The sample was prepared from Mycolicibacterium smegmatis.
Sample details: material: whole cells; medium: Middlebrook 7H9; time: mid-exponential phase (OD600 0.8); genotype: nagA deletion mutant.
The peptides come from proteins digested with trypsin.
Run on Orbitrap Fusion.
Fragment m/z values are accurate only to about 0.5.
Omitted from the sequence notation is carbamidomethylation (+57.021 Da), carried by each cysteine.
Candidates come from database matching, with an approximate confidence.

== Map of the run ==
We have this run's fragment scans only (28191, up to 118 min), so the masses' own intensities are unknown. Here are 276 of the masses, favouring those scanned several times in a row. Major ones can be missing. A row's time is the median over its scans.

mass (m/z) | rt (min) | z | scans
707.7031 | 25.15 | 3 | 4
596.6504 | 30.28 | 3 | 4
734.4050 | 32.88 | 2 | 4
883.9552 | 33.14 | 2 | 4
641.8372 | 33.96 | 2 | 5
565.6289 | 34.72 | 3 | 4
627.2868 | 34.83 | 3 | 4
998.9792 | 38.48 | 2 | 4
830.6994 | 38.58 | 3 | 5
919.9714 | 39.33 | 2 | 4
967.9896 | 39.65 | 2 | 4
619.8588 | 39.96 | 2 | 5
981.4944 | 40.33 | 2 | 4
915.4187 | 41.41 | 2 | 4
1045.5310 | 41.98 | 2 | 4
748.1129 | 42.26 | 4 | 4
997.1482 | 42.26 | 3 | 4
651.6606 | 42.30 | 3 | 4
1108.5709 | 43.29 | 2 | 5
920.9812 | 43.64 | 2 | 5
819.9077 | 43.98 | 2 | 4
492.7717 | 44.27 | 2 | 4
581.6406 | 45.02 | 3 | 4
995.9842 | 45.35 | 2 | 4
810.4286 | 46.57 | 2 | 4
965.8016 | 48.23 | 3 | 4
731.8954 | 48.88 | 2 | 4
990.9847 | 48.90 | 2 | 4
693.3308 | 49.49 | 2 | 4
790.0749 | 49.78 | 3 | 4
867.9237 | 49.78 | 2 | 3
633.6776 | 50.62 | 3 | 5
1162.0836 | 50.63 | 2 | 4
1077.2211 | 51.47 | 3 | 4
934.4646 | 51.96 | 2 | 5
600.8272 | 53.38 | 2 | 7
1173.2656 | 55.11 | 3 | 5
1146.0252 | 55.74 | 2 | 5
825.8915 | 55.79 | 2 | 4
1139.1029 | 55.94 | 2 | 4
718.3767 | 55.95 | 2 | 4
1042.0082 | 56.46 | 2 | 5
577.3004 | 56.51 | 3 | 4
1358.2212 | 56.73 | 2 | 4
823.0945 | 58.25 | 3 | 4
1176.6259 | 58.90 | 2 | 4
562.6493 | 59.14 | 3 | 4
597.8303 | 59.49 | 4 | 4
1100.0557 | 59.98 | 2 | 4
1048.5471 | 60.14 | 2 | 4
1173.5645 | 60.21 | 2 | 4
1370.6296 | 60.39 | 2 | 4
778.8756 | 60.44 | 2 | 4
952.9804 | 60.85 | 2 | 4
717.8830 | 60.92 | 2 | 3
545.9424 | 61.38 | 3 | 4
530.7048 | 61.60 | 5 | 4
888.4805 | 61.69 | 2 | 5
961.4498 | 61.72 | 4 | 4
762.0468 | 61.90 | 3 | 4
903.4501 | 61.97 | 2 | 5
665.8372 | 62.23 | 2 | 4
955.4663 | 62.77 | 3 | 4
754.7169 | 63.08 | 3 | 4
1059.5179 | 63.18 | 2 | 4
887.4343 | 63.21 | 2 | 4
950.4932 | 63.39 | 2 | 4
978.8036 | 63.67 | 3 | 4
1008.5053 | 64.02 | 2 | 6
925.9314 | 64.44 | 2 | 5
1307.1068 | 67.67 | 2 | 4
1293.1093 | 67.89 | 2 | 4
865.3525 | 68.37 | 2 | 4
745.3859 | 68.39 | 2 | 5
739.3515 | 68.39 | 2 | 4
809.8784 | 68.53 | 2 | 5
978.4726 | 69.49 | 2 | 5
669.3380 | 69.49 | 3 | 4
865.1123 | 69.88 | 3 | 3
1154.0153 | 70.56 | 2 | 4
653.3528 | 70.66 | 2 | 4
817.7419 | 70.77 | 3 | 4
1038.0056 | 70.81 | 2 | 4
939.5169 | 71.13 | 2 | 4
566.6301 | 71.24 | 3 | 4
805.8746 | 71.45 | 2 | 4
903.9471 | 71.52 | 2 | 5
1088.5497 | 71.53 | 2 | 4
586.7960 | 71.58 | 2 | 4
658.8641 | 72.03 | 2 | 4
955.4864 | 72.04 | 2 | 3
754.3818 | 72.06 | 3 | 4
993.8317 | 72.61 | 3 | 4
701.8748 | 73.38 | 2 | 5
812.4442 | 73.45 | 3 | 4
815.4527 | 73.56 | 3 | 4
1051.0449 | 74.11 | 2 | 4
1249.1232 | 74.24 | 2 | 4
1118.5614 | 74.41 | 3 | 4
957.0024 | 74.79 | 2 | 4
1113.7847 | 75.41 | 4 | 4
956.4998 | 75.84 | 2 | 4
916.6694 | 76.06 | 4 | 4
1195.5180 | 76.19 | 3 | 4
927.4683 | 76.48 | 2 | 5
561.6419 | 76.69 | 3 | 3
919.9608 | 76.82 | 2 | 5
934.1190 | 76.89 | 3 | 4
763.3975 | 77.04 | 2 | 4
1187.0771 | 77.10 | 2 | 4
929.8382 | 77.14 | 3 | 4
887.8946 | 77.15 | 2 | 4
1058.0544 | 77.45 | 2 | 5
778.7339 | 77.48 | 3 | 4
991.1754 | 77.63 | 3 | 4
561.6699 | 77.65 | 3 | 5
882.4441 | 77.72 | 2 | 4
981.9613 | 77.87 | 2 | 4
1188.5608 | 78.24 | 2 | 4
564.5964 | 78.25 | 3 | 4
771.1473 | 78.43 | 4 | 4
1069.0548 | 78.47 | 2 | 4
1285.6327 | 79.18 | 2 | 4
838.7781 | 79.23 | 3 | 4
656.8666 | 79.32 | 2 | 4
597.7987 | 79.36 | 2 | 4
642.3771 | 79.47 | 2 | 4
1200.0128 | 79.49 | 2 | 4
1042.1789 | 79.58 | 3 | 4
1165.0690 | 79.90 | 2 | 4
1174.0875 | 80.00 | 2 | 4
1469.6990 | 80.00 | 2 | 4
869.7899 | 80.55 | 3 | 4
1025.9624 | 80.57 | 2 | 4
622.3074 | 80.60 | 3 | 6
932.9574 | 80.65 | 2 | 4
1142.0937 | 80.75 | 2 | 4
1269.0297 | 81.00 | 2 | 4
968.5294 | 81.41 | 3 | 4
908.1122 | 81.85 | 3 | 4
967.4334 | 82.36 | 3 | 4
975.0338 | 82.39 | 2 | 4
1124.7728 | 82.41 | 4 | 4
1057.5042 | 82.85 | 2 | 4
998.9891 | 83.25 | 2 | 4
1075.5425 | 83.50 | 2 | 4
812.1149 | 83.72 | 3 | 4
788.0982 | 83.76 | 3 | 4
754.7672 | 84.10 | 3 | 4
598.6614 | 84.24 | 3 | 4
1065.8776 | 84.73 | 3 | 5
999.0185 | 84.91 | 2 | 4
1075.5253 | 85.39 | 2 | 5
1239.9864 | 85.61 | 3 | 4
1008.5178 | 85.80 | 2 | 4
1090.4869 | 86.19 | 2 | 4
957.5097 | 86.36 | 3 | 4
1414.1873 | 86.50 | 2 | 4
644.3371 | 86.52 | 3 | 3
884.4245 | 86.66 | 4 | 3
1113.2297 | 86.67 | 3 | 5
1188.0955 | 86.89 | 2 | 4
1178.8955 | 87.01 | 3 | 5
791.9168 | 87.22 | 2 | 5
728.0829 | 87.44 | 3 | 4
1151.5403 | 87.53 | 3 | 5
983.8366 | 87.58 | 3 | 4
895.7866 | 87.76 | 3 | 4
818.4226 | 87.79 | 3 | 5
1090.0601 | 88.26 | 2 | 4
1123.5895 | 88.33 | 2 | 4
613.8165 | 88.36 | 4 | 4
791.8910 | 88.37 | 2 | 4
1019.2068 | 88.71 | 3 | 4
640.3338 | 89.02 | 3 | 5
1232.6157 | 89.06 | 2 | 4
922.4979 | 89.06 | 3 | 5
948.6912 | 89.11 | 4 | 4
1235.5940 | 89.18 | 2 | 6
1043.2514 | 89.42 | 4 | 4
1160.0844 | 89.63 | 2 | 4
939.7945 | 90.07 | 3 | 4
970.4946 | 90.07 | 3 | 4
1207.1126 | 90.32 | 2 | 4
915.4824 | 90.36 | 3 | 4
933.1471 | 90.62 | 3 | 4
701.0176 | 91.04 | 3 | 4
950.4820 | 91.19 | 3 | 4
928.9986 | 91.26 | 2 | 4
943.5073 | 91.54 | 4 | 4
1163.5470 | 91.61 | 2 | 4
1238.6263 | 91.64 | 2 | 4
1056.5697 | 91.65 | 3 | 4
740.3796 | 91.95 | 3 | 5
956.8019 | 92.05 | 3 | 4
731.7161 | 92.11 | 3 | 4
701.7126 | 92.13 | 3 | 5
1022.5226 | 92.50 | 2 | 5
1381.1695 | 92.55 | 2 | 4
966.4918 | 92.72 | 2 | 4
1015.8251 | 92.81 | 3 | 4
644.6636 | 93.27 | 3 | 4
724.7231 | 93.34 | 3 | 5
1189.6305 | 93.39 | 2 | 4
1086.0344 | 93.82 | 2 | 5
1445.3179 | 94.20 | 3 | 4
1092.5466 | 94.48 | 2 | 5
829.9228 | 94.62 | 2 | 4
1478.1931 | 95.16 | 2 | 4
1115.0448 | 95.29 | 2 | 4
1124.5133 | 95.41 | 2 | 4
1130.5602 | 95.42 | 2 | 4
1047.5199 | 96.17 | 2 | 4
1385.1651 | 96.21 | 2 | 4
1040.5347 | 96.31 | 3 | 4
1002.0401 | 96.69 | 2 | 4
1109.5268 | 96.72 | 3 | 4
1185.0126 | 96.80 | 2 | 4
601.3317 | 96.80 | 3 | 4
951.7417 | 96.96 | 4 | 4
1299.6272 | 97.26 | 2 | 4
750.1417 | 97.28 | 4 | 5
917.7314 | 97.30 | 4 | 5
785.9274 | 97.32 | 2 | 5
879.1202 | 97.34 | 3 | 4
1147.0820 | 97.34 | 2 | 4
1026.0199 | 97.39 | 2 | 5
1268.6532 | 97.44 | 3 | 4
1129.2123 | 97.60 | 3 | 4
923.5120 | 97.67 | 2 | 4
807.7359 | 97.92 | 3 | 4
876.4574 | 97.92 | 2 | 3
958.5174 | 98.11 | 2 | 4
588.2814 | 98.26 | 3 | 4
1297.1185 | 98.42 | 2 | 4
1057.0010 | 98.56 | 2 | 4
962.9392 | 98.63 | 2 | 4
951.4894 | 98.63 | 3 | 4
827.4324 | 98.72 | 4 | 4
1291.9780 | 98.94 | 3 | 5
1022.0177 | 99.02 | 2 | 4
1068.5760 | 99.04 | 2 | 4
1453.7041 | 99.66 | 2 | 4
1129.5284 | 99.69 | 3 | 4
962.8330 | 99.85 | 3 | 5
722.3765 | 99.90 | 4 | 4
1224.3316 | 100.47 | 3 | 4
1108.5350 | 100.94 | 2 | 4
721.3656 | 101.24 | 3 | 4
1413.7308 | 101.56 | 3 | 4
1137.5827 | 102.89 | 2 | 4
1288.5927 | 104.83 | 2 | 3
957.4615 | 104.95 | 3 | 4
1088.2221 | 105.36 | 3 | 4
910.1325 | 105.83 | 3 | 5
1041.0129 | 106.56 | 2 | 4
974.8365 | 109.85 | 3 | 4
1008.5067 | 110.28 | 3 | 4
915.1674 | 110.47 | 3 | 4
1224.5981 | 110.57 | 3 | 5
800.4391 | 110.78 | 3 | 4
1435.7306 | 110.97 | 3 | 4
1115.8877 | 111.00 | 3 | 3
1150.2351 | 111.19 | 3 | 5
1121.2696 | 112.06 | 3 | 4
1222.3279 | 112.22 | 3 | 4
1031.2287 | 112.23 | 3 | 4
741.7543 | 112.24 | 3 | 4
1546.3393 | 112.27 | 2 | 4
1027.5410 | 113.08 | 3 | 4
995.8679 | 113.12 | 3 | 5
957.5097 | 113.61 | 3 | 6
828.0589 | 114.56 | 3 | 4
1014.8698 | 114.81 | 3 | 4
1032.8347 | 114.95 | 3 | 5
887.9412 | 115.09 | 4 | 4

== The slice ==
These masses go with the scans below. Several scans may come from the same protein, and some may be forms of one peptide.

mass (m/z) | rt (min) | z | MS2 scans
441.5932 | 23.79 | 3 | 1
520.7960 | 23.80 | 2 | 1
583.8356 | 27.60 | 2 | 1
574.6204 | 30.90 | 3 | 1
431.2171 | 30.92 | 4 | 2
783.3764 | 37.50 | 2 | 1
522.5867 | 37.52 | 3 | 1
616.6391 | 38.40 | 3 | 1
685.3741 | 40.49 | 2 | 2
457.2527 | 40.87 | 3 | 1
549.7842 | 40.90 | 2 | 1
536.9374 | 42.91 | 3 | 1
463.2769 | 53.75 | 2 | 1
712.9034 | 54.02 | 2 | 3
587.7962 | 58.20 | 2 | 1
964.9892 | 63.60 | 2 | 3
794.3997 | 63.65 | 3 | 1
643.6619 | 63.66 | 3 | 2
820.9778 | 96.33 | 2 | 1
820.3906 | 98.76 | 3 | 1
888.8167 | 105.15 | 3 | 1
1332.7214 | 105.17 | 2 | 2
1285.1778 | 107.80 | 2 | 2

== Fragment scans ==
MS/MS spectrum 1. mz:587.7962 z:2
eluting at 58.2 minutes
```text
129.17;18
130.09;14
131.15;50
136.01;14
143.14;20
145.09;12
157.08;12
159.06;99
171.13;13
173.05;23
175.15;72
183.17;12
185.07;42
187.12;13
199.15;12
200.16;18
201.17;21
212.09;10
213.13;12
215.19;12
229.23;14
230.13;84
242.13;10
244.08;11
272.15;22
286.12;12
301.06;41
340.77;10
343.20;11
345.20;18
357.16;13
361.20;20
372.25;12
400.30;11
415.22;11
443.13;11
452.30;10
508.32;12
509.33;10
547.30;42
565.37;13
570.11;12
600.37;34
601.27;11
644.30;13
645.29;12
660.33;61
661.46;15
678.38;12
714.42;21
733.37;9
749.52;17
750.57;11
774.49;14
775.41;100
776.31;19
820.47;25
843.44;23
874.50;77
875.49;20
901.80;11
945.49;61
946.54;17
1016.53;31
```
Peptide: SAAAVDLWADR
P(correct): 99%
Not ruled out: none close
Protein: Precorrin-8X methylmutase (MSMEG_3872, A0QZ25)
Identified fragments:
| m/z | ion |
|---|---|
| 131.15 | a_2 |
| 157.08 | y_1-18 |
| 175.15 | y_1 |
| 212.09 | b_3-18 |
| 230.13 | b_3 |
| 272.15 | y_2-18 |
| 301.06 | b_4 |
| 343.20 | y_3-18 |
| 361.20 | y_3 |
| 372.25 | a_5 |
| 400.30 | b_5 |
| 547.30 | y_4 |
| 660.33 | y_5 |
| 661.46 | y_5 M+1 |
| 775.41 | y_6 |
| 776.31 | y_6 M+1 |
| 874.50 | y_7 |
| 875.49 | y_7 M+1 |
| 945.49 | y_8 |
| 946.54 | y_8 M+1 |
| 1016.53 | y_9 |

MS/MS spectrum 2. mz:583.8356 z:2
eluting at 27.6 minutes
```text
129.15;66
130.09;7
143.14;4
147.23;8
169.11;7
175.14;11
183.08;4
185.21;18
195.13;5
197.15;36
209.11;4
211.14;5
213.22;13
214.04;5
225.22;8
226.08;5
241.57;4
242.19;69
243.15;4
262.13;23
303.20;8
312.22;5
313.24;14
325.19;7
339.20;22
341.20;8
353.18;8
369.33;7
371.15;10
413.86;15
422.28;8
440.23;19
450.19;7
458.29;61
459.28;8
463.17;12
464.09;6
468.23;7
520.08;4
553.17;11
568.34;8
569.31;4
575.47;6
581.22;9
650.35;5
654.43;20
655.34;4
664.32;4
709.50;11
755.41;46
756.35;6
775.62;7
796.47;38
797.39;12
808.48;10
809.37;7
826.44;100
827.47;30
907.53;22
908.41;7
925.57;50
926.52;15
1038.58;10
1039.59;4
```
Peptide: GALVATTLHQR
P(correct): 99%
Not ruled out: none close
Protein: Methyltransferase type 11 (MSMEI_4202, I7GD84)
Identified fragments:
| m/z | ion |
|---|---|
| 129.15 | b_2 |
| 175.14 | y_1 |
| 242.19 | b_3 |
| 303.20 | y_2 |
| 313.24 | a_4 |
| 341.20 | b_4 |
| 413.86 | y_7(2+) |
| 422.28 | y_3-18 |
| 440.23 | y_3 |
| 463.17 | y_8(2+) |
| 654.43 | y_5 |
| 655.34 | y_5 M+1 |
| 709.50 | b_8-18 |
| 755.41 | y_6 |
| 756.35 | y_6 M+1 |
| 808.48 | y_7-18 |
| 826.44 | y_7 |
| 827.47 | y_7 M+1 |
| 907.53 | y_8-18 |
| 925.57 | y_8 |
| 926.52 | y_8 M+1 |
| 1038.58 | y_9 |
| 1039.59 | y_9 M+1 |

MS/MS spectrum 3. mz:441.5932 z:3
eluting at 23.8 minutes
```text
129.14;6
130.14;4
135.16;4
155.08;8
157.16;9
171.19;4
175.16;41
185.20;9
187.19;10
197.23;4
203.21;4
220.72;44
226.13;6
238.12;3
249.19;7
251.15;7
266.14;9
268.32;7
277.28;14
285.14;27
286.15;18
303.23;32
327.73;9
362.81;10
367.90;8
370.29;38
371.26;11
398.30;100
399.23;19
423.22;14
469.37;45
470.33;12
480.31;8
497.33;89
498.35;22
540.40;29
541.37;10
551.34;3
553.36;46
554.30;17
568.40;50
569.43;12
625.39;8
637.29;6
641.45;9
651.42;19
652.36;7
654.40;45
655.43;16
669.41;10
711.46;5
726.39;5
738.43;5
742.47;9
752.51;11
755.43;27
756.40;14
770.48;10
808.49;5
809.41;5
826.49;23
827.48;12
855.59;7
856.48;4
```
Relative to scan 2, this peptide measures about 156.10 Da heavier. Shared peaks include that scan's y_1, y_2, y_5, y_6 and y_7. Moved by the same mass: that scan's b_3 to 398.30 (b_4 here), b_4 to 497.33 (b_5 here).
Peptide: RGALVATTLHQR
P(correct): 99%
Not ruled out: none close
Protein: Methyltransferase type 11 (MSMEI_4202, I7GD84)
Identified fragments:
| m/z | ion |
|---|---|
| 129.14 | a_1 |
| 157.16 | y_1-18 |
| 175.16 | y_1 |
| 197.23 | b_2-17 |
| 220.72 | y_3(2+) |
| 249.19 | b_5(2+) |
| 277.28 | y_4(2+) |
| 303.23 | y_2 |
| 327.73 | y_5(2+) |
| 398.30 | b_4 |
| 399.23 | b_4 M+1 |
| 423.22 | y_3-17 |
| 469.37 | a_5 |
| 480.31 | b_5-17 |
| 497.33 | b_5 |
| 498.35 | b_5 M+1 |
| 551.34 | b_6-17 |
| 553.36 | y_4 |
| 554.30 | y_4 M+1 |
| 568.40 | b_6 |
| 569.43 | b_6 M+1 |
| 637.29 | y_5-17 |
| 651.42 | b_7-18 |
| 652.36 | b_7-18 M+1 |
| 654.40 | y_5 |
| 655.43 | y_5 M+1 |
| 669.41 | b_7 |
| 738.43 | y_6-17 |
| 752.51 | b_8-18 |
| 755.43 | y_6 |
| 756.40 | y_6 M+1 |
| 770.48 | b_8 |
| 808.49 | y_7-18 |
| 809.41 | y_7-17 |
| 826.49 | y_7 |
| 827.48 | y_7 M+1 |

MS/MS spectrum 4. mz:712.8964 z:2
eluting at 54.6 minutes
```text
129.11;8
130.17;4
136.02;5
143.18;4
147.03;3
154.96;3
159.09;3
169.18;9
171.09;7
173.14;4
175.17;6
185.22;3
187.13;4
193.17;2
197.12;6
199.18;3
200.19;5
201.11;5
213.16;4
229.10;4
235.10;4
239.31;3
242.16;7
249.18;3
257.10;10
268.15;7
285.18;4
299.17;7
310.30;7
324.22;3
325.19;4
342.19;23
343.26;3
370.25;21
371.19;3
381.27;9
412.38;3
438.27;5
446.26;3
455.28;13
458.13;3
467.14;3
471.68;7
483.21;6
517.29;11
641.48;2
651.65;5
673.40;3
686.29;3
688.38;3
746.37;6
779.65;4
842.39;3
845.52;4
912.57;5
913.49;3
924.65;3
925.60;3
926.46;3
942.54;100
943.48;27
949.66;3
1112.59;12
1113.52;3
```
Peptide: LGAAGIPVNDASIAR
P(correct): 99%
Not ruled out: none close
Protein: Methyltransferase type 11 (MSMEI_4202, I7GD84)
Identified fragments:
| m/z | ion |
|---|---|
| 143.18 | a_2 |
| 171.09 | b_2 |
| 175.17 | y_1 |
| 229.10 | y_2-17 |
| 242.16 | b_3 |
| 285.18 | a_4 |
| 342.19 | a_5 or y_3-17 |
| 370.25 | b_5 |
| 371.19 | b_5 M+1 |
| 446.26 | y_4 |
| 455.28 | a_6 |
| 483.21 | b_6 |
| 517.29 | y_5 |
| 746.37 | y_7 |
| 845.52 | y_8 |
| 942.54 | y_9 |
| 943.48 | y_9 M+1 |
| 1112.59 | y_11 |
| 1113.52 | y_11 M+1 |

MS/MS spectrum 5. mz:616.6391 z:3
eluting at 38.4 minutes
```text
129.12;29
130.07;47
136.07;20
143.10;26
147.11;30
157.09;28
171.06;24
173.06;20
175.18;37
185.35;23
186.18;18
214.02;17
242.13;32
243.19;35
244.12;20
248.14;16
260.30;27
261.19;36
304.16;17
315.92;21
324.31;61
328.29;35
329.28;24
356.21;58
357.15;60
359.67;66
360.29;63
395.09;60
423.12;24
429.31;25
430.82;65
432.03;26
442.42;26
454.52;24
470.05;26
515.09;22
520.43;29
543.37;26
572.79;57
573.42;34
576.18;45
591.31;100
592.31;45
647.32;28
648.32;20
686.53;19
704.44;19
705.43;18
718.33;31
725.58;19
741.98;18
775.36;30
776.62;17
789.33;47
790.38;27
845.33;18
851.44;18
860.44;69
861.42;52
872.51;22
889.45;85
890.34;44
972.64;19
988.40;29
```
Peptide: RGGSAM(ox)AAAAVNAIASERE
P(correct): 99%
Not ruled out: none close
Protein: Precorrin-8X methylmutase (MSMEG_3872, A0QZ25)
Identified fragments:
| m/z | ion |
|---|---|
| 129.12 | a_1 |
| 136.07 | b_3(2+) |
| 214.02 | b_2 |
| 243.19 | a_3 |
| 304.16 | y_2 |
| 324.31 | b_7(2+) |
| 359.67 | b_8(2+) |
| 395.09 | b_9(2+) |
| 429.31 | b_5 |
| 430.82 | b_10(2+) |
| 572.79 | b_13(2+) |
| 576.18 | b_6 |
| 591.31 | y_5 |
| 592.31 | y_5 M+1 |
| 647.32 | b_7 |
| 704.44 | y_6 |
| 718.33 | b_8 |
| 775.36 | y_7 |
| 789.33 | b_9 or y_16(2+) |
| 860.44 | b_10 |
| 889.45 | y_8 |
| 890.34 | y_8 M+1 |
| 988.40 | y_9 |

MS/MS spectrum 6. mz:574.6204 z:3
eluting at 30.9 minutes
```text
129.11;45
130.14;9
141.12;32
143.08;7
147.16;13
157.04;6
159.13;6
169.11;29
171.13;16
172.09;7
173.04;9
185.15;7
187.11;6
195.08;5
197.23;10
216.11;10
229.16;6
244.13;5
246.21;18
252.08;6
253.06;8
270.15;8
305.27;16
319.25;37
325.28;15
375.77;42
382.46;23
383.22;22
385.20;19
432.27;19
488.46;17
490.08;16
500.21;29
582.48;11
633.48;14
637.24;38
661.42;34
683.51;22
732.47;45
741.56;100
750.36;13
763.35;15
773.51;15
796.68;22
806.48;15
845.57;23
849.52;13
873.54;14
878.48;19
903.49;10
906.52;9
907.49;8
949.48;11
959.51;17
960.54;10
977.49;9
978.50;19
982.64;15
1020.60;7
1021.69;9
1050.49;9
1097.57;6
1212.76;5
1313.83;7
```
Peptide: RGFALDLADGGHEHAR
P(correct): 90%
Not ruled out: none close
Protein: Methyltransferase type 11 (MSMEI_4202, I7GD84)
Identified fragments:
| m/z | ion |
|---|---|
| 129.11 | a_1 |
| 157.04 | y_1-18 |
| 229.16 | y_2-17 |
| 246.21 | y_2 |
| 325.28 | y_5(2+) |
| 382.46 | y_7(2+) |
| 383.22 | y_3 |
| 432.27 | b_4 |
| 661.42 | b_13-18(2+) |
| 763.35 | y_7 |
| 773.51 | b_7 |
| 878.48 | y_8 |
| 949.48 | y_9 |
| 959.51 | b_9 |
| 960.54 | b_9 M+1 |

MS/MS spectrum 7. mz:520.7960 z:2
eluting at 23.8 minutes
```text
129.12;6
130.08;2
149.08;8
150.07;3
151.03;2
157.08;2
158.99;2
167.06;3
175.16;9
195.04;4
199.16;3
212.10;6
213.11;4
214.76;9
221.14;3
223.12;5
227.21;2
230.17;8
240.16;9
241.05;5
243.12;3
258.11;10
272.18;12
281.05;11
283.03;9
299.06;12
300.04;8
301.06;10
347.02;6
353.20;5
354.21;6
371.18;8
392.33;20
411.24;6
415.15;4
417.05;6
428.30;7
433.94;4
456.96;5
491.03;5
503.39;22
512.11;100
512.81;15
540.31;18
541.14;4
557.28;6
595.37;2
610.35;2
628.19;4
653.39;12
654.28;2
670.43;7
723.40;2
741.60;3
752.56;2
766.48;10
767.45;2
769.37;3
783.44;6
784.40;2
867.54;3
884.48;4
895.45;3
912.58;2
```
Peptide: QELIERPR
P(correct): 99%
Not ruled out: none close
Protein: Precorrin-8X methylmutase (MSMEG_3872, A0QZ25)
Identified fragments:
| m/z | ion |
|---|---|
| 157.08 | y_1-18 |
| 175.16 | y_1 |
| 230.17 | a_2 |
| 240.16 | b_2-18 |
| 258.11 | b_2 |
| 272.18 | y_2 |
| 353.20 | b_3-18 |
| 354.21 | b_3-17 |
| 371.18 | b_3 |
| 392.33 | y_6(2+) |
| 411.24 | y_3-17 |
| 428.30 | y_3 |
| 512.11 | precursor-18(2+) |
| 540.31 | y_4-17 |
| 541.14 | y_4-17 M+1 |
| 557.28 | y_4 |
| 595.37 | b_5-18 |
| 653.39 | y_5-17 |
| 654.28 | y_5-17 M+1 |
| 670.43 | y_5 |
| 766.48 | y_6-17 |
| 767.45 | y_6-17 M+1 |
| 769.37 | b_6 |
| 783.44 | y_6 |
| 784.40 | y_6 M+1 |
| 912.58 | y_7 |

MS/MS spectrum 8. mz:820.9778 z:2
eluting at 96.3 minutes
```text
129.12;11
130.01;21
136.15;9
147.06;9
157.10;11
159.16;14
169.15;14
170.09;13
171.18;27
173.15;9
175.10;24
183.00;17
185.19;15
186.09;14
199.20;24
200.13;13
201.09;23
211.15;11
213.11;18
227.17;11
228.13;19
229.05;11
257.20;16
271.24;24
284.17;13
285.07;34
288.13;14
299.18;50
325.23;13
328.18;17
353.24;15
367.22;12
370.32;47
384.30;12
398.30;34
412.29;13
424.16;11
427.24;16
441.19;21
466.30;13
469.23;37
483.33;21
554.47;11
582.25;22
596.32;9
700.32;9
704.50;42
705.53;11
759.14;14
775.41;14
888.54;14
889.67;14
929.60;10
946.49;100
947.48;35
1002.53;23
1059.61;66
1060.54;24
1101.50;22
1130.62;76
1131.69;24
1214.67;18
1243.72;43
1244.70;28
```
Peptide: LGGAVLAIGNAPTALFR
P(correct): 99%
Not ruled out: none close
Protein: Precorrin-8X methylmutase (MSMEG_3872, A0QZ25)
Identified fragments:
| m/z | ion |
|---|---|
| 157.10 | y_1-18 |
| 171.18 | b_2 |
| 175.10 | y_1 |
| 228.13 | b_3 |
| 271.24 | a_4 |
| 299.18 | b_4 |
| 370.32 | a_5 |
| 398.30 | b_5 |
| 483.33 | a_6 |
| 554.47 | a_7 |
| 582.25 | b_7 |
| 704.50 | y_6 |
| 705.53 | y_6 M+1 |
| 775.41 | y_7 |
| 946.49 | y_9 |
| 947.48 | y_9 M+1 |
| 1059.61 | y_10 |
| 1060.54 | y_10 M+1 |
| 1130.62 | y_11 |
| 1131.69 | y_11 M+1 |
| 1243.72 | y_12 |
| 1244.70 | y_12 M+1 |

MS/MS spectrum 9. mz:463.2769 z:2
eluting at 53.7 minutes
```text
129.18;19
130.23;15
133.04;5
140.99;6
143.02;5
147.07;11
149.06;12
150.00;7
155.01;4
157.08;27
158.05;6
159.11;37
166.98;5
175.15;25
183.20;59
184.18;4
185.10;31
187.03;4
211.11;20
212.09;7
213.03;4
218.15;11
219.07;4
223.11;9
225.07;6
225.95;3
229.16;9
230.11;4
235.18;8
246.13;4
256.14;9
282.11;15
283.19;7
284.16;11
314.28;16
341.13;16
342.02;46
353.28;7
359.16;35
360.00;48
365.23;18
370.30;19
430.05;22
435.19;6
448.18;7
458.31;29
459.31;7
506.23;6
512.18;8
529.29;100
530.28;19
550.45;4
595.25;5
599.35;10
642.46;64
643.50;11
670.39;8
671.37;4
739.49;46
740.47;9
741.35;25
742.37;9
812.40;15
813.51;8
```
Peptide: DAPLAVIAR
P(correct): 99%
Not ruled out: none close
Protein: Methyltransferase type 11 (MSMEI_4202, I7GD84)
Identified fragments:
| m/z | ion |
|---|---|
| 157.08 | y_1-18 |
| 159.11 | a_2 |
| 175.15 | y_1 |
| 187.03 | b_2 |
| 229.16 | y_2-17 |
| 246.13 | y_2 |
| 256.14 | a_3 |
| 284.16 | b_3 |
| 359.16 | y_3 |
| 370.30 | y_7(2+) |
| 458.31 | y_4 |
| 459.31 | y_4 M+1 |
| 529.29 | y_5 |
| 530.28 | y_5 M+1 |
| 642.46 | y_6 |
| 643.50 | y_6 M+1 |
| 739.49 | y_7 |
| 740.47 | y_7 M+1 |

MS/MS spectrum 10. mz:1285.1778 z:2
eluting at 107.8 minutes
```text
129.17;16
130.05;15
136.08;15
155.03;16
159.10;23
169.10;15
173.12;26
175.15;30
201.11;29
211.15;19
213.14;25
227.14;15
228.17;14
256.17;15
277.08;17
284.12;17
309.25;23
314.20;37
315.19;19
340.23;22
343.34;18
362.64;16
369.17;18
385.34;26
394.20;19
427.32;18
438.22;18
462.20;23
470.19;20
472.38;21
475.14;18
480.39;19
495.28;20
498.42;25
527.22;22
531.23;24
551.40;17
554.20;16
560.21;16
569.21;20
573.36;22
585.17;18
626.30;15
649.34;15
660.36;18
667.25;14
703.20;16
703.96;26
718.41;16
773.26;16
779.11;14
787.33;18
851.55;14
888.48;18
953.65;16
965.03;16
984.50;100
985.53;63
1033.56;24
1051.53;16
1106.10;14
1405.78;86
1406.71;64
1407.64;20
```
Peptide: TVLLAAGM(ox)DYLPPNIPGLGELWGR
P(correct): 99%
Not ruled out: none close
Protein: Methyltransferase type 11 (MSMEI_4202, I7GD84)
Identified fragments:
| m/z | ion |
|---|---|
| 136.08 | imm. Y |
| 159.10 | imm. W |
| 173.12 | a_2 |
| 175.15 | y_1 |
| 201.11 | b_2 |
| 314.20 | b_3 |
| 427.32 | b_4 |
| 480.39 | b_5-18 |
| 498.42 | b_5 |
| 531.23 | y_4 |
| 551.40 | b_6-18 |
| 569.21 | b_6 |
| 626.30 | b_7 |
| 660.36 | y_5 |
| 773.26 | b_8 |
| 888.48 | b_9 |
| 984.50 | y_9 |
| 985.53 | y_9 M+1 |
| 1033.56 | b_10-18 |
| 1051.53 | b_10 |
| 1405.78 | y_13 |
| 1406.71 | y_13 M+1 |

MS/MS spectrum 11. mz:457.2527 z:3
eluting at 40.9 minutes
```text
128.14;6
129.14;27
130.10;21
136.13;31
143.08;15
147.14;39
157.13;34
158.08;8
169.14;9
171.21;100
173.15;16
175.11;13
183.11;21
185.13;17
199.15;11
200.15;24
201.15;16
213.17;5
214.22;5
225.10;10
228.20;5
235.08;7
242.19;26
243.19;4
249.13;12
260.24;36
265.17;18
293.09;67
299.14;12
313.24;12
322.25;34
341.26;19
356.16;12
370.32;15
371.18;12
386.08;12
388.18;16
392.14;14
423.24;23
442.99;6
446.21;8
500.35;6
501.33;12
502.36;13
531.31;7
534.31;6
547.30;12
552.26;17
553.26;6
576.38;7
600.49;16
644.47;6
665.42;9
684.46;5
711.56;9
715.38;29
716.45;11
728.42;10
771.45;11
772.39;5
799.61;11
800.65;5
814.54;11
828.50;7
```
Peptide: VTAVDISHTALSR
P(correct): 90%
Not ruled out: none close
Protein: Methyltransferase type 11 (MSMEI_4202, I7GD84)
Identified fragments:
| m/z | ion |
|---|---|
| 157.13 | y_1-18 |
| 173.15 | a_2 |
| 175.11 | y_1 |
| 183.11 | b_2-18 |
| 386.08 | y_7(2+) |
| 442.99 | y_8(2+) |
| 446.21 | y_4 |
| 500.35 | y_9(2+) |
| 547.30 | y_5 |
| 576.38 | y_11-18(2+) |
| 684.46 | y_6 |
| 771.45 | y_7 |
| 772.39 | y_7 M+1 |

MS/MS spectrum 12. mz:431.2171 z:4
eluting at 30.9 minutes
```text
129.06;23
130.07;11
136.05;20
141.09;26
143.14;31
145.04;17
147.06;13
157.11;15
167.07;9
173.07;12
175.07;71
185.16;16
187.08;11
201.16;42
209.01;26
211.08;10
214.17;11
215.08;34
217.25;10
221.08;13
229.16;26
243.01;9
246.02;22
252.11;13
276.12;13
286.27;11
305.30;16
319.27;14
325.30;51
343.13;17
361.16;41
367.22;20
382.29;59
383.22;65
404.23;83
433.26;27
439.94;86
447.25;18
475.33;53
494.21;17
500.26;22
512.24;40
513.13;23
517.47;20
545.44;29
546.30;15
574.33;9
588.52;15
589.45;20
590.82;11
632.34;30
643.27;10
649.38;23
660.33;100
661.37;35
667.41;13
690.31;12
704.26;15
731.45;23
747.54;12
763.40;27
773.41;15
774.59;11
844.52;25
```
Same neutral mass as scan 6, at another charge and at about the same time. Recurring here: scan 6's b_7, y_2, y_3, y_5(2+), y_7 and y_7(2+).
Peptide: RGFALDLADGGHEHAR
P(correct): 99%
Not ruled out: none close
Protein: Methyltransferase type 11 (MSMEI_4202, I7GD84)
Identified fragments:
| m/z | ion |
|---|---|
| 157.11 | y_1-18 |
| 175.07 | y_1 |
| 214.17 | b_2 |
| 229.16 | y_2-17 |
| 246.02 | y_2 |
| 325.30 | y_5(2+) |
| 361.16 | b_3 |
| 382.29 | y_7(2+) |
| 383.22 | y_3 |
| 404.23 | b_12(3+) or a_4 |
| 439.94 | y_8(2+) |
| 475.33 | y_9(2+) |
| 494.21 | y_4-18 |
| 512.24 | y_4 |
| 589.45 | y_11(2+) |
| 632.34 | y_5-17 or a_6 |
| 649.38 | y_5 |
| 660.33 | b_6 |
| 661.37 | b_6 M+1 |
| 763.40 | y_7 |
| 773.41 | b_7 |
| 844.52 | b_8 |

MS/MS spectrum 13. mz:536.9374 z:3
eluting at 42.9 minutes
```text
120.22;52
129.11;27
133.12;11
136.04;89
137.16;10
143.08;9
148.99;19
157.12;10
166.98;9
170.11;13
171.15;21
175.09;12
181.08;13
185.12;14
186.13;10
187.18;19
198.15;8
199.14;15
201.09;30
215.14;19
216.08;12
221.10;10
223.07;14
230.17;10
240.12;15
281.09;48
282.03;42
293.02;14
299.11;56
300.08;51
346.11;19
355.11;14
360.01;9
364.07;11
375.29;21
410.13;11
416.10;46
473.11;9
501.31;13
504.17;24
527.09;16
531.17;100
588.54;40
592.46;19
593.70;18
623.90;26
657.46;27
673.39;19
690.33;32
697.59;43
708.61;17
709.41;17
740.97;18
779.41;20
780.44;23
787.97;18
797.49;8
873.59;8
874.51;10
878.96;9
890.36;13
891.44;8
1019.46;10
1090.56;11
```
Peptide: QSFATIRDEADLSR
P(correct): 99%
Not ruled out: none close
Protein: Precorrin-8X methylmutase (MSMEG_3872, A0QZ25)
Identified fragments:
| m/z | ion |
|---|---|
| 120.22 | imm. F |
| 157.12 | y_1-18 |
| 175.09 | y_1 |
| 198.15 | b_2-18 |
| 199.14 | b_2-17 |
| 281.09 | y_5(2+) |
| 346.11 | b_3-17 or y_6(2+) |
| 375.29 | y_3 |
| 416.10 | b_4-18 or y_11(3+) |
| 531.17 | precursor-18(3+) |
| 588.54 | y_10(2+) |
| 623.90 | y_11(2+) |
| 673.39 | y_6-17 |
| 690.33 | y_6 |
| 697.59 | y_12(2+) |
| 740.97 | y_13(2+) |

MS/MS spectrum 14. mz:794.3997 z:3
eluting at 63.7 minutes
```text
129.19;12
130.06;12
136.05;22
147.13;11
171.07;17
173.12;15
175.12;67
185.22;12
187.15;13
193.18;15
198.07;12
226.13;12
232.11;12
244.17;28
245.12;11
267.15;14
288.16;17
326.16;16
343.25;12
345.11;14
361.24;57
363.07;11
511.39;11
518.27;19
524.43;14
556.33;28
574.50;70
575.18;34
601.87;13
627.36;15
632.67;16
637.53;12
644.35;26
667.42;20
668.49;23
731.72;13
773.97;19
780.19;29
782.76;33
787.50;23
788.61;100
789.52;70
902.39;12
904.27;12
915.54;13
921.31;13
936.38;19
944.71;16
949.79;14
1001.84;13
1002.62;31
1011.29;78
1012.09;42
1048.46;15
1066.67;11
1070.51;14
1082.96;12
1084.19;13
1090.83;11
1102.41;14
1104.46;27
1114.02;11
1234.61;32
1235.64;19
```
Peptide: QSFATIRDEADLSRFPADVSR
P(correct): 90%
Not ruled out: none close
Protein: Precorrin-8X methylmutase (MSMEG_3872, A0QZ25)
Identified fragments:
| m/z | ion |
|---|---|
| 175.12 | y_1 |
| 198.07 | b_2-18 |
| 244.17 | y_2-18 |
| 343.25 | y_3-18 |
| 345.11 | b_3-18 |
| 361.24 | y_3 |
| 363.07 | b_3 |
| 518.27 | b_5-17 or y_9(2+) |
| 574.50 | y_10(2+) |
| 627.36 | y_6-17 |
| 644.35 | y_6 |
| 667.42 | y_12(2+) |
| 788.61 | precursor-18(3+) |
| 902.39 | b_8-17 |
| 944.71 | b_17-18(2+) |
| 1011.29 | b_18(2+) |
| 1048.46 | b_9 |
| 1104.46 | b_20(2+) |
| 1234.61 | b_11 |
| 1235.64 | b_11 M+1 |

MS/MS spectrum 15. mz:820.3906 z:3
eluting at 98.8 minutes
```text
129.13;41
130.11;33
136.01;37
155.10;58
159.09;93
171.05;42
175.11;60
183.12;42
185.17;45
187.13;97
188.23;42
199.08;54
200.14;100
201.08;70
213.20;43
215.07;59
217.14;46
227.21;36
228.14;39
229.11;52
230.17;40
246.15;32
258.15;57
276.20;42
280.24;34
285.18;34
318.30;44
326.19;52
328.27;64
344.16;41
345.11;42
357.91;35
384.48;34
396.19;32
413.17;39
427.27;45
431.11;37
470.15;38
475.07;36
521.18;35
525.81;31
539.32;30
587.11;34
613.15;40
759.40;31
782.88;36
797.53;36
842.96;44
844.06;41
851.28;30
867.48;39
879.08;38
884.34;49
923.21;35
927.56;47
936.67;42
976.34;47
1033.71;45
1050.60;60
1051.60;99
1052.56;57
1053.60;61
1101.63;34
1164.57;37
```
Peptide: AWSDDIVVLTNGPDGLDDAQTEK
P(correct): 60%
Not ruled out: none close
Protein: Methyltransferase type 11 (MSMEI_4202, I7GD84), if the peptide is right
Identified fragments:
| m/z | ion |
|---|---|
| 129.13 | y_1-18 |
| 159.09 | imm. W |
| 258.15 | b_2 |
| 276.20 | y_2 |
| 345.11 | b_3 |
| 976.34 | y_9 |
| 1101.63 | y_21(2+) |

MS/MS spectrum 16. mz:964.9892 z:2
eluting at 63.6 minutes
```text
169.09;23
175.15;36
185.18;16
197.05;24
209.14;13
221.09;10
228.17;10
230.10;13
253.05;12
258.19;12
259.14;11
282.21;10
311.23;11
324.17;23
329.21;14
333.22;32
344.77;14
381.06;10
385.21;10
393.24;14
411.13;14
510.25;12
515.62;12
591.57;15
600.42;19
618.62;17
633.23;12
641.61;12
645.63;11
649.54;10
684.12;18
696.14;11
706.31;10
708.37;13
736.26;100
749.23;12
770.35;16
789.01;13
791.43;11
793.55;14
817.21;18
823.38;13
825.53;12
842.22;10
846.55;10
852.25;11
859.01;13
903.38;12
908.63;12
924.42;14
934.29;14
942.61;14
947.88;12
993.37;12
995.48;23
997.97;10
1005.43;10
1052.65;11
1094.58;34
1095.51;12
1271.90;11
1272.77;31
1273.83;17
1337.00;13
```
Peptide: LVAHDGELVAVEFTDGTR
P(correct): 99%
Not ruled out: none close
Protein: Methyltransferase type 11 (MSMEI_4202, I7GD84)
Identified fragments:
| m/z | ion |
|---|---|
| 175.15 | y_1 |
| 185.18 | a_2 |
| 258.19 | y_2-18 |
| 333.22 | y_3 |
| 393.24 | a_4 |
| 823.38 | y_15(2+) |
| 825.53 | y_7 |
| 859.01 | y_16(2+) |
| 908.63 | y_17(2+) |
| 924.42 | y_8 |
| 995.48 | y_9 |
| 1005.43 | b_10 |
| 1094.58 | y_10 |
| 1095.51 | y_10 M+1 |

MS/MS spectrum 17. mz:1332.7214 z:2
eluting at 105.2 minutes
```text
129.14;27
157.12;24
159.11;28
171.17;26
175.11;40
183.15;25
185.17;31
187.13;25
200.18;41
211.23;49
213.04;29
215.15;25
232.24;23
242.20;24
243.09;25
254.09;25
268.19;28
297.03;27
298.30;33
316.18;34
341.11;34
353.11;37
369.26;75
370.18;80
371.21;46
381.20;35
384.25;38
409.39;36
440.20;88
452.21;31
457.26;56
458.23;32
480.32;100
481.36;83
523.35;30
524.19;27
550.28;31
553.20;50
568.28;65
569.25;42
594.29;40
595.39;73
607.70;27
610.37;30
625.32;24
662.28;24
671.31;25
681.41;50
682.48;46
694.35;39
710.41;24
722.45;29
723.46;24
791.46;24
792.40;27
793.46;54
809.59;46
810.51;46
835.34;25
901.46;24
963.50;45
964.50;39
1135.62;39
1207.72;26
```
Peptide: SPLAAQLGAIGAPTPLAGDAVVVDTFGR
P(correct): 99%
Not ruled out: none close
Protein: Methyltransferase type 11 (MSMEI_4202, I7GD84)
Identified fragments:
| m/z | ion |
|---|---|
| 157.12 | a_2 or y_1-18 |
| 175.11 | y_1 |
| 185.17 | b_2 |
| 215.15 | y_2-17 |
| 232.24 | y_2 |
| 298.30 | b_3 |
| 369.26 | b_4 |
| 440.20 | b_5 |
| 480.32 | y_4 |
| 550.28 | b_6-18 |
| 568.28 | b_6 |
| 595.39 | y_5 |
| 681.41 | b_7 |
| 694.35 | y_6 |
| 710.41 | a_8 |
| 791.46 | b_9-18 |
| 792.40 | b_9-17 |
| 793.46 | y_7 |
| 809.59 | b_9 |
| 963.50 | y_9 |
| 1135.62 | y_11 |

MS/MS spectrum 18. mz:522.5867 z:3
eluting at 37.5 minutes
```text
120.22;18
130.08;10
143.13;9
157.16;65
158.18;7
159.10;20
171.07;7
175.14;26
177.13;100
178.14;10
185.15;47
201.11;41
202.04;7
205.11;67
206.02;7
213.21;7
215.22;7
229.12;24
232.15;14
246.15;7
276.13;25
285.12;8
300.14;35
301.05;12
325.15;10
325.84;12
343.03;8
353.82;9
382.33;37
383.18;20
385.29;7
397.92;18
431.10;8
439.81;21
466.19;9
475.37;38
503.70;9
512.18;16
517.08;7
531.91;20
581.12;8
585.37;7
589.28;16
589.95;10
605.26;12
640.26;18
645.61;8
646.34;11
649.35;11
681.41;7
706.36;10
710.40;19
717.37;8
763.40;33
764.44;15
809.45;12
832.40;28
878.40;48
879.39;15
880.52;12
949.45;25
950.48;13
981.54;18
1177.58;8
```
Compared with scan 12, this peptide measures about 156.10 Da lighter. Recurring here: scan 12's y_4, y_5, y_5(2+), y_7, y_7(2+), y_8(2+), y_9(2+) and y_11(2+). Shifted by that mass: scan 12's b_3 to 205.11 (b_2 here).
Peptide: GFALDLADGGHEHAR
P(correct): 99%
Not ruled out: none close
Protein: Methyltransferase type 11 (MSMEI_4202, I7GD84)
Identified fragments:
| m/z | ion |
|---|---|
| 120.22 | imm. F |
| 157.16 | y_1-18 |
| 175.14 | y_1 |
| 177.13 | a_2 |
| 205.11 | b_2 |
| 229.12 | y_2-17 |
| 246.15 | y_2 |
| 276.13 | b_3 |
| 325.15 | y_5(2+) |
| 353.82 | y_6(2+) |
| 382.33 | y_7(2+) |
| 383.18 | y_3 |
| 439.81 | y_8(2+) |
| 466.19 | y_9-18(2+) |
| 475.37 | y_9(2+) |
| 503.70 | y_14(3+) |
| 512.18 | y_4 |
| 531.91 | y_10(2+) |
| 589.28 | y_11(2+) |
| 649.35 | y_5 |
| 681.41 | y_13(2+) |
| 706.36 | y_6 |
| 763.40 | y_7 |
| 764.44 | y_7 M+1 |
| 878.40 | y_8 |
| 879.39 | y_8 M+1 |
| 949.45 | y_9 |
| 950.48 | y_9 M+1 |
| 1177.58 | y_11 |

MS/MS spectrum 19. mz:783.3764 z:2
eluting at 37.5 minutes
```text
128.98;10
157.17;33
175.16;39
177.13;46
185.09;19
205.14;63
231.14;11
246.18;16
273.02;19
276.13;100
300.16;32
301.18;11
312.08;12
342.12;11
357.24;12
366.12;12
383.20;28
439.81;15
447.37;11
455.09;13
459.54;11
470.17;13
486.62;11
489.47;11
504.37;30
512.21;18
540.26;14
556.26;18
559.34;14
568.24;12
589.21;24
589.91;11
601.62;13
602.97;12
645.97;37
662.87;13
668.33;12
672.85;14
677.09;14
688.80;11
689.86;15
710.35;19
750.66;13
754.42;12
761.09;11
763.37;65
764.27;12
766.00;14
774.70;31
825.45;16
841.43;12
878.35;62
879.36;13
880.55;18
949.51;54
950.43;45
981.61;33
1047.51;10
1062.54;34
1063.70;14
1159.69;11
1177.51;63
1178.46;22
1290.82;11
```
Same neutral mass as scan 18, in a different charge state and at about the same time. The peaks in common include that scan's y_2, y_3, y_4, y_7, y_8, y_8(2+), y_9 and y_11.
Peptide: GFALDLADGGHEHAR
P(correct): 99%
Not ruled out: none close
Protein: Methyltransferase type 11 (MSMEI_4202, I7GD84)
Identified fragments:
| m/z | ion |
|---|---|
| 157.17 | y_1-18 |
| 175.16 | y_1 |
| 177.13 | a_2 |
| 205.14 | b_2 |
| 246.18 | y_2 |
| 276.13 | b_3 |
| 383.20 | y_3 |
| 439.81 | y_8(2+) |
| 504.37 | b_5 |
| 512.21 | y_4 |
| 589.21 | y_11(2+) or a_6 |
| 645.97 | y_12(2+) |
| 763.37 | y_7 |
| 764.27 | y_7 M+1 |
| 774.70 | precursor-18(2+) |
| 878.35 | y_8 |
| 879.36 | y_8 M+1 |
| 949.51 | y_9 |
| 1062.54 | y_10 |
| 1063.70 | y_10 M+1 |
| 1177.51 | y_11 |
| 1178.46 | y_11 M+1 |

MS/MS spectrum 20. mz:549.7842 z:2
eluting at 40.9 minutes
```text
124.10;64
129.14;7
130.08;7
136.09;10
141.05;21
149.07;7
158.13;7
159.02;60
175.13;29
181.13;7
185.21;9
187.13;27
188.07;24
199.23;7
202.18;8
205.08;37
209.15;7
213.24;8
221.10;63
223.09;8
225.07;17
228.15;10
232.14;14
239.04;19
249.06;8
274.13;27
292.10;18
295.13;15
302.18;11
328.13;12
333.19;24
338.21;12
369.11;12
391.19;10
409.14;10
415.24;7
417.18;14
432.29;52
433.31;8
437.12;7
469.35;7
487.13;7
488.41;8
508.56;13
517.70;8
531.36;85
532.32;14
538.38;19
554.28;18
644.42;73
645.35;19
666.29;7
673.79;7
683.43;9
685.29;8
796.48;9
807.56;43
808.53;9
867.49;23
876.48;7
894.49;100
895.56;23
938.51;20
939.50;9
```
Peptide: GM(ox)SYLVVTGR
P(correct): 99%
Not ruled out: none close
Protein: Precorrin-8X methylmutase (MSMEG_3872, A0QZ25)
Identified fragments:
| m/z | ion |
|---|---|
| 136.09 | imm. Y |
| 158.13 | y_1-17 |
| 175.13 | y_1 |
| 187.13 | b_2-18 |
| 205.08 | b_2 |
| 232.14 | y_2 |
| 274.13 | b_3-18 |
| 292.10 | b_3 |
| 333.19 | y_3 |
| 415.24 | y_4-17 |
| 432.29 | y_4 |
| 433.31 | y_4 M+1 |
| 437.12 | b_4-18 |
| 531.36 | y_5 |
| 532.32 | y_5 M+1 |
| 644.42 | y_6 |
| 645.35 | y_6 M+1 |
| 807.56 | y_7 |
| 808.53 | y_7 M+1 |
| 867.49 | b_8 |
| 876.48 | y_8-18 |
| 894.49 | y_8 |
| 895.56 | y_8 M+1 |

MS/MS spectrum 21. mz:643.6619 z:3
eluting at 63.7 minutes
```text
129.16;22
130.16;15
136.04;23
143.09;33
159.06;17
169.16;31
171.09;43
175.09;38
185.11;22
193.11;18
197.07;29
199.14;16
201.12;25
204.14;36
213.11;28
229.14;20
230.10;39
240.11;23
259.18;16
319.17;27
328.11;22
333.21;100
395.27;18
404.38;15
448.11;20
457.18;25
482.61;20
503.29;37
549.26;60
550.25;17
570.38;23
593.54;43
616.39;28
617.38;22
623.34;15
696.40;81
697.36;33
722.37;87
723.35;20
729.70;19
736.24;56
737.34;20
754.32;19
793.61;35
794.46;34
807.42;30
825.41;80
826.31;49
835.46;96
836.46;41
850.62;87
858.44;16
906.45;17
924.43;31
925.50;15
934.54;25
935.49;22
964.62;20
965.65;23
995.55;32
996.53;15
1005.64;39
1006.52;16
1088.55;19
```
The same neutral mass as scan 16, in a different charge state and at about the same time. Shared peaks include that scan's b_10, y_1, y_3, y_7, y_8 and y_9.
Peptide: LVAHDGELVAVEFTDGTR
P(correct): 99%
Not ruled out: none close
Protein: Methyltransferase type 11 (MSMEI_4202, I7GD84)
Identified fragments:
| m/z | ion |
|---|---|
| 175.09 | y_1 |
| 185.11 | a_2 |
| 213.11 | b_2 |
| 259.18 | y_2-17 |
| 333.21 | y_3 |
| 448.11 | y_4 |
| 503.29 | b_10(2+) |
| 549.26 | y_5 |
| 550.25 | y_5 M+1 |
| 696.40 | y_6 |
| 722.37 | b_7 |
| 723.35 | b_7 M+1 |
| 807.42 | y_7-18 or a_8 |
| 825.41 | y_7 |
| 826.31 | y_7 M+1 |
| 835.46 | b_8 |
| 836.46 | b_8 M+1 |
| 906.45 | y_8-18 |
| 924.43 | y_8 |
| 925.50 | y_8 M+1 |
| 934.54 | b_9 |
| 995.55 | y_9 |
| 996.53 | y_9 M+1 |
| 1005.64 | b_10 |
| 1006.52 | b_10 M+1 |

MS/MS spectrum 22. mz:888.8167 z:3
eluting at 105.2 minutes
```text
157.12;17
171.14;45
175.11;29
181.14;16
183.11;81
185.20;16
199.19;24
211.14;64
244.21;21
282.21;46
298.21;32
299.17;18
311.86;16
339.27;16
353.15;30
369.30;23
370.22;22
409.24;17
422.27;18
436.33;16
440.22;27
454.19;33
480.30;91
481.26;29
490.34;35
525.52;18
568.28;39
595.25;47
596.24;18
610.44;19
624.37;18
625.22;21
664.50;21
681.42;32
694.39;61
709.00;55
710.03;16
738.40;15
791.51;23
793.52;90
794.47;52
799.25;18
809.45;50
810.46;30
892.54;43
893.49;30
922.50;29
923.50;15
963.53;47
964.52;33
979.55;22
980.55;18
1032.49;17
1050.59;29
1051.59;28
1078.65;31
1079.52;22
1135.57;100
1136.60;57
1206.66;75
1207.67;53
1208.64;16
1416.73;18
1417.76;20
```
Same neutral mass as scan 17, in a different charge state and at about the same time. Shared peaks include that scan's b_9, y_1, y_4, y_5, y_6, y_7, y_9 and y_11.
Peptide: SPLAAQLGAIGAPTPLAGDAVVVDTFGR
P(correct): 99%
Not ruled out: none close
Protein: Methyltransferase type 11 (MSMEI_4202, I7GD84)
Identified fragments:
| m/z | ion |
|---|---|
| 157.12 | a_2 or y_1-18 |
| 175.11 | y_1 |
| 185.20 | b_2 |
| 298.21 | b_3 |
| 369.30 | b_4 |
| 422.27 | b_5-18 |
| 440.22 | b_5 |
| 480.30 | y_4 |
| 481.26 | y_4 M+1 |
| 568.28 | b_6 or y_11(2+) |
| 595.25 | y_5 |
| 596.24 | y_5 M+1 |
| 625.22 | b_14(2+) |
| 664.50 | b_15-18(2+) or b_7-17 |
| 681.42 | b_7 |
| 694.39 | y_6 |
| 709.00 | y_14(2+) |
| 738.40 | b_8 |
| 791.51 | b_9-18 |
| 793.52 | y_7 |
| 794.47 | y_7 M+1 |
| 809.45 | b_9 |
| 810.46 | b_9 M+1 |
| 892.54 | y_8 |
| 893.49 | y_8 M+1 |
| 922.50 | b_10 |
| 923.50 | b_10 M+1 |
| 963.53 | y_9 |
| 964.52 | y_9 M+1 |
| 979.55 | b_11 |
| 1050.59 | b_12 |
| 1078.65 | y_10 |
| 1079.52 | y_10 M+1 |
| 1135.57 | y_11 |
| 1136.60 | y_11 M+1 |
| 1206.66 | y_12 |
| 1207.67 | y_12 M+1 |
| 1416.73 | y_14 |
| 1417.76 | y_14 M+1 |

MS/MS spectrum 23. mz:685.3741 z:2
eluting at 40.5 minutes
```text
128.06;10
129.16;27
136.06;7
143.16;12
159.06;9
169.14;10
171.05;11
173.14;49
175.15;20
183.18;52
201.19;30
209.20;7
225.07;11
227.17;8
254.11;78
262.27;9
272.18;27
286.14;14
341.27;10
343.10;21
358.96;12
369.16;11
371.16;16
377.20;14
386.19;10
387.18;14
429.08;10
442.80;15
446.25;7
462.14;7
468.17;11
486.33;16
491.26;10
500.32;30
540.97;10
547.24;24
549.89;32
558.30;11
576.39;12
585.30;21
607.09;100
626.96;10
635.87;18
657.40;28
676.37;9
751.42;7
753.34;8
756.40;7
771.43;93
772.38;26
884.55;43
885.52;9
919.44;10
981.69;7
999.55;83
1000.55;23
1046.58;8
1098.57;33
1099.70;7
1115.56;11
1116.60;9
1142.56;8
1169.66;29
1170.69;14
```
The same neutral mass as scan 11, at another charge and at about the same time. The peaks in common include that scan's y_1, y_4, y_5, y_7, y_7(2+), y_8(2+) and y_9(2+).
Peptide: VTAVDISHTALSR
P(correct): 99%
Not ruled out: none close
Protein: Methyltransferase type 11 (MSMEI_4202, I7GD84)
Identified fragments:
| m/z | ion |
|---|---|
| 173.14 | a_2 |
| 175.15 | y_1 |
| 183.18 | b_2-18 |
| 201.19 | b_2 |
| 254.11 | b_3-18 |
| 262.27 | y_2 |
| 272.18 | b_3 |
| 371.16 | b_4 |
| 386.19 | y_7(2+) |
| 442.80 | y_8(2+) |
| 446.25 | y_4 |
| 468.17 | b_5-18 |
| 486.33 | b_5 |
| 500.32 | y_9(2+) |
| 547.24 | y_5 |
| 549.89 | y_10(2+) |
| 585.30 | y_11(2+) |
| 635.87 | y_12(2+) |
| 676.37 | precursor-18(2+) |
| 753.34 | y_7-18 |
| 771.43 | y_7 |
| 772.38 | y_7 M+1 |
| 884.55 | y_8 |
| 885.52 | y_8 M+1 |
| 981.69 | y_9-18 |
| 999.55 | y_9 |
| 1000.55 | y_9 M+1 |
| 1098.57 | y_10 |
| 1099.70 | y_10 M+1 |
| 1169.66 | y_11 |
| 1170.69 | y_11 M+1 |

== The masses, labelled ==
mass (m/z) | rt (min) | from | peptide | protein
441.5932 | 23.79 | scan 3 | RGALVATTLHQR | Methyltransferase type 11 (I7GD84)
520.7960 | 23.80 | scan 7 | QELIERPR | Precorrin-8X methylmutase (A0QZ25)
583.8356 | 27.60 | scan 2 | GALVATTLHQR | Methyltransferase type 11 (I7GD84)
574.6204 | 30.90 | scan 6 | RGFALDLADGGHEHAR | Methyltransferase type 11 (I7GD84)
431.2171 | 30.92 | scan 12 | RGFALDLADGGHEHAR | Methyltransferase type 11 (I7GD84)
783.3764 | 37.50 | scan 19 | GFALDLADGGHEHAR | Methyltransferase type 11 (I7GD84)
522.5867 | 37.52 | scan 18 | GFALDLADGGHEHAR | Methyltransferase type 11 (I7GD84)
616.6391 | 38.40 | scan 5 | RGGSAM(ox)AAAAVNAIASERE | Precorrin-8X methylmutase (A0QZ25)
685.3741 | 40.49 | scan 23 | VTAVDISHTALSR | Methyltransferase type 11 (I7GD84)
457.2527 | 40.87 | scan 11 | VTAVDISHTALSR | Methyltransferase type 11 (I7GD84)
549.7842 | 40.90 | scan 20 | GM(ox)SYLVVTGR | Precorrin-8X methylmutase (A0QZ25)
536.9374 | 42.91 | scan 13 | QSFATIRDEADLSR | Precorrin-8X methylmutase (A0QZ25)
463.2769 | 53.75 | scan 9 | DAPLAVIAR | Methyltransferase type 11 (I7GD84)
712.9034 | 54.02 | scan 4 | LGAAGIPVNDASIAR | Methyltransferase type 11 (I7GD84)
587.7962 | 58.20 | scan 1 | SAAAVDLWADR | Precorrin-8X methylmutase (A0QZ25)
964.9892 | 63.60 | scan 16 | LVAHDGELVAVEFTDGTR | Methyltransferase type 11 (I7GD84)
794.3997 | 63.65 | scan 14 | QSFATIRDEADLSRFPADVSR | Precorrin-8X methylmutase (A0QZ25)
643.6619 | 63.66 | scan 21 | LVAHDGELVAVEFTDGTR | Methyltransferase type 11 (I7GD84)
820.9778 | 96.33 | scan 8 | LGGAVLAIGNAPTALFR | Precorrin-8X methylmutase (A0QZ25)
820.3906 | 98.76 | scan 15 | AWSDDIVVLTNGPDGLDDAQTEK (uncertain) | Methyltransferase type 11 (I7GD84), if the peptide is right
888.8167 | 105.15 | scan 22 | SPLAAQLGAIGAPTPLAGDAVVVDTFGR | Methyltransferase type 11 (I7GD84)
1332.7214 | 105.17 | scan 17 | SPLAAQLGAIGAPTPLAGDAVVVDTFGR | Methyltransferase type 11 (I7GD84)
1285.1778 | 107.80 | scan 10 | TVLLAAGM(ox)DYLPPNIPGLGELWGR | Methyltransferase type 11 (I7GD84)

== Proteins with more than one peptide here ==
- Scans 1, 5, 7, 8, 13, 14 and 20: 7 peptides of Precorrin-8X methylmutase (MSMEG_3872, A0QZ25). These scans cover residues 14-34, 115-142 and 172-208 of its 208 residues.
- Scans 2, 3, 4, 6, 9, 10, 11, 12, 16, 17, 18, 19, 21, 22 and 23: 10 peptides of Methyltransferase type 11 (MSMEI_4202, I7GD84). These scans cover residues 87-126, 141-149, 185-217, 221-260 and 372-384 of its 518 residues. Scan 15 may belong here too.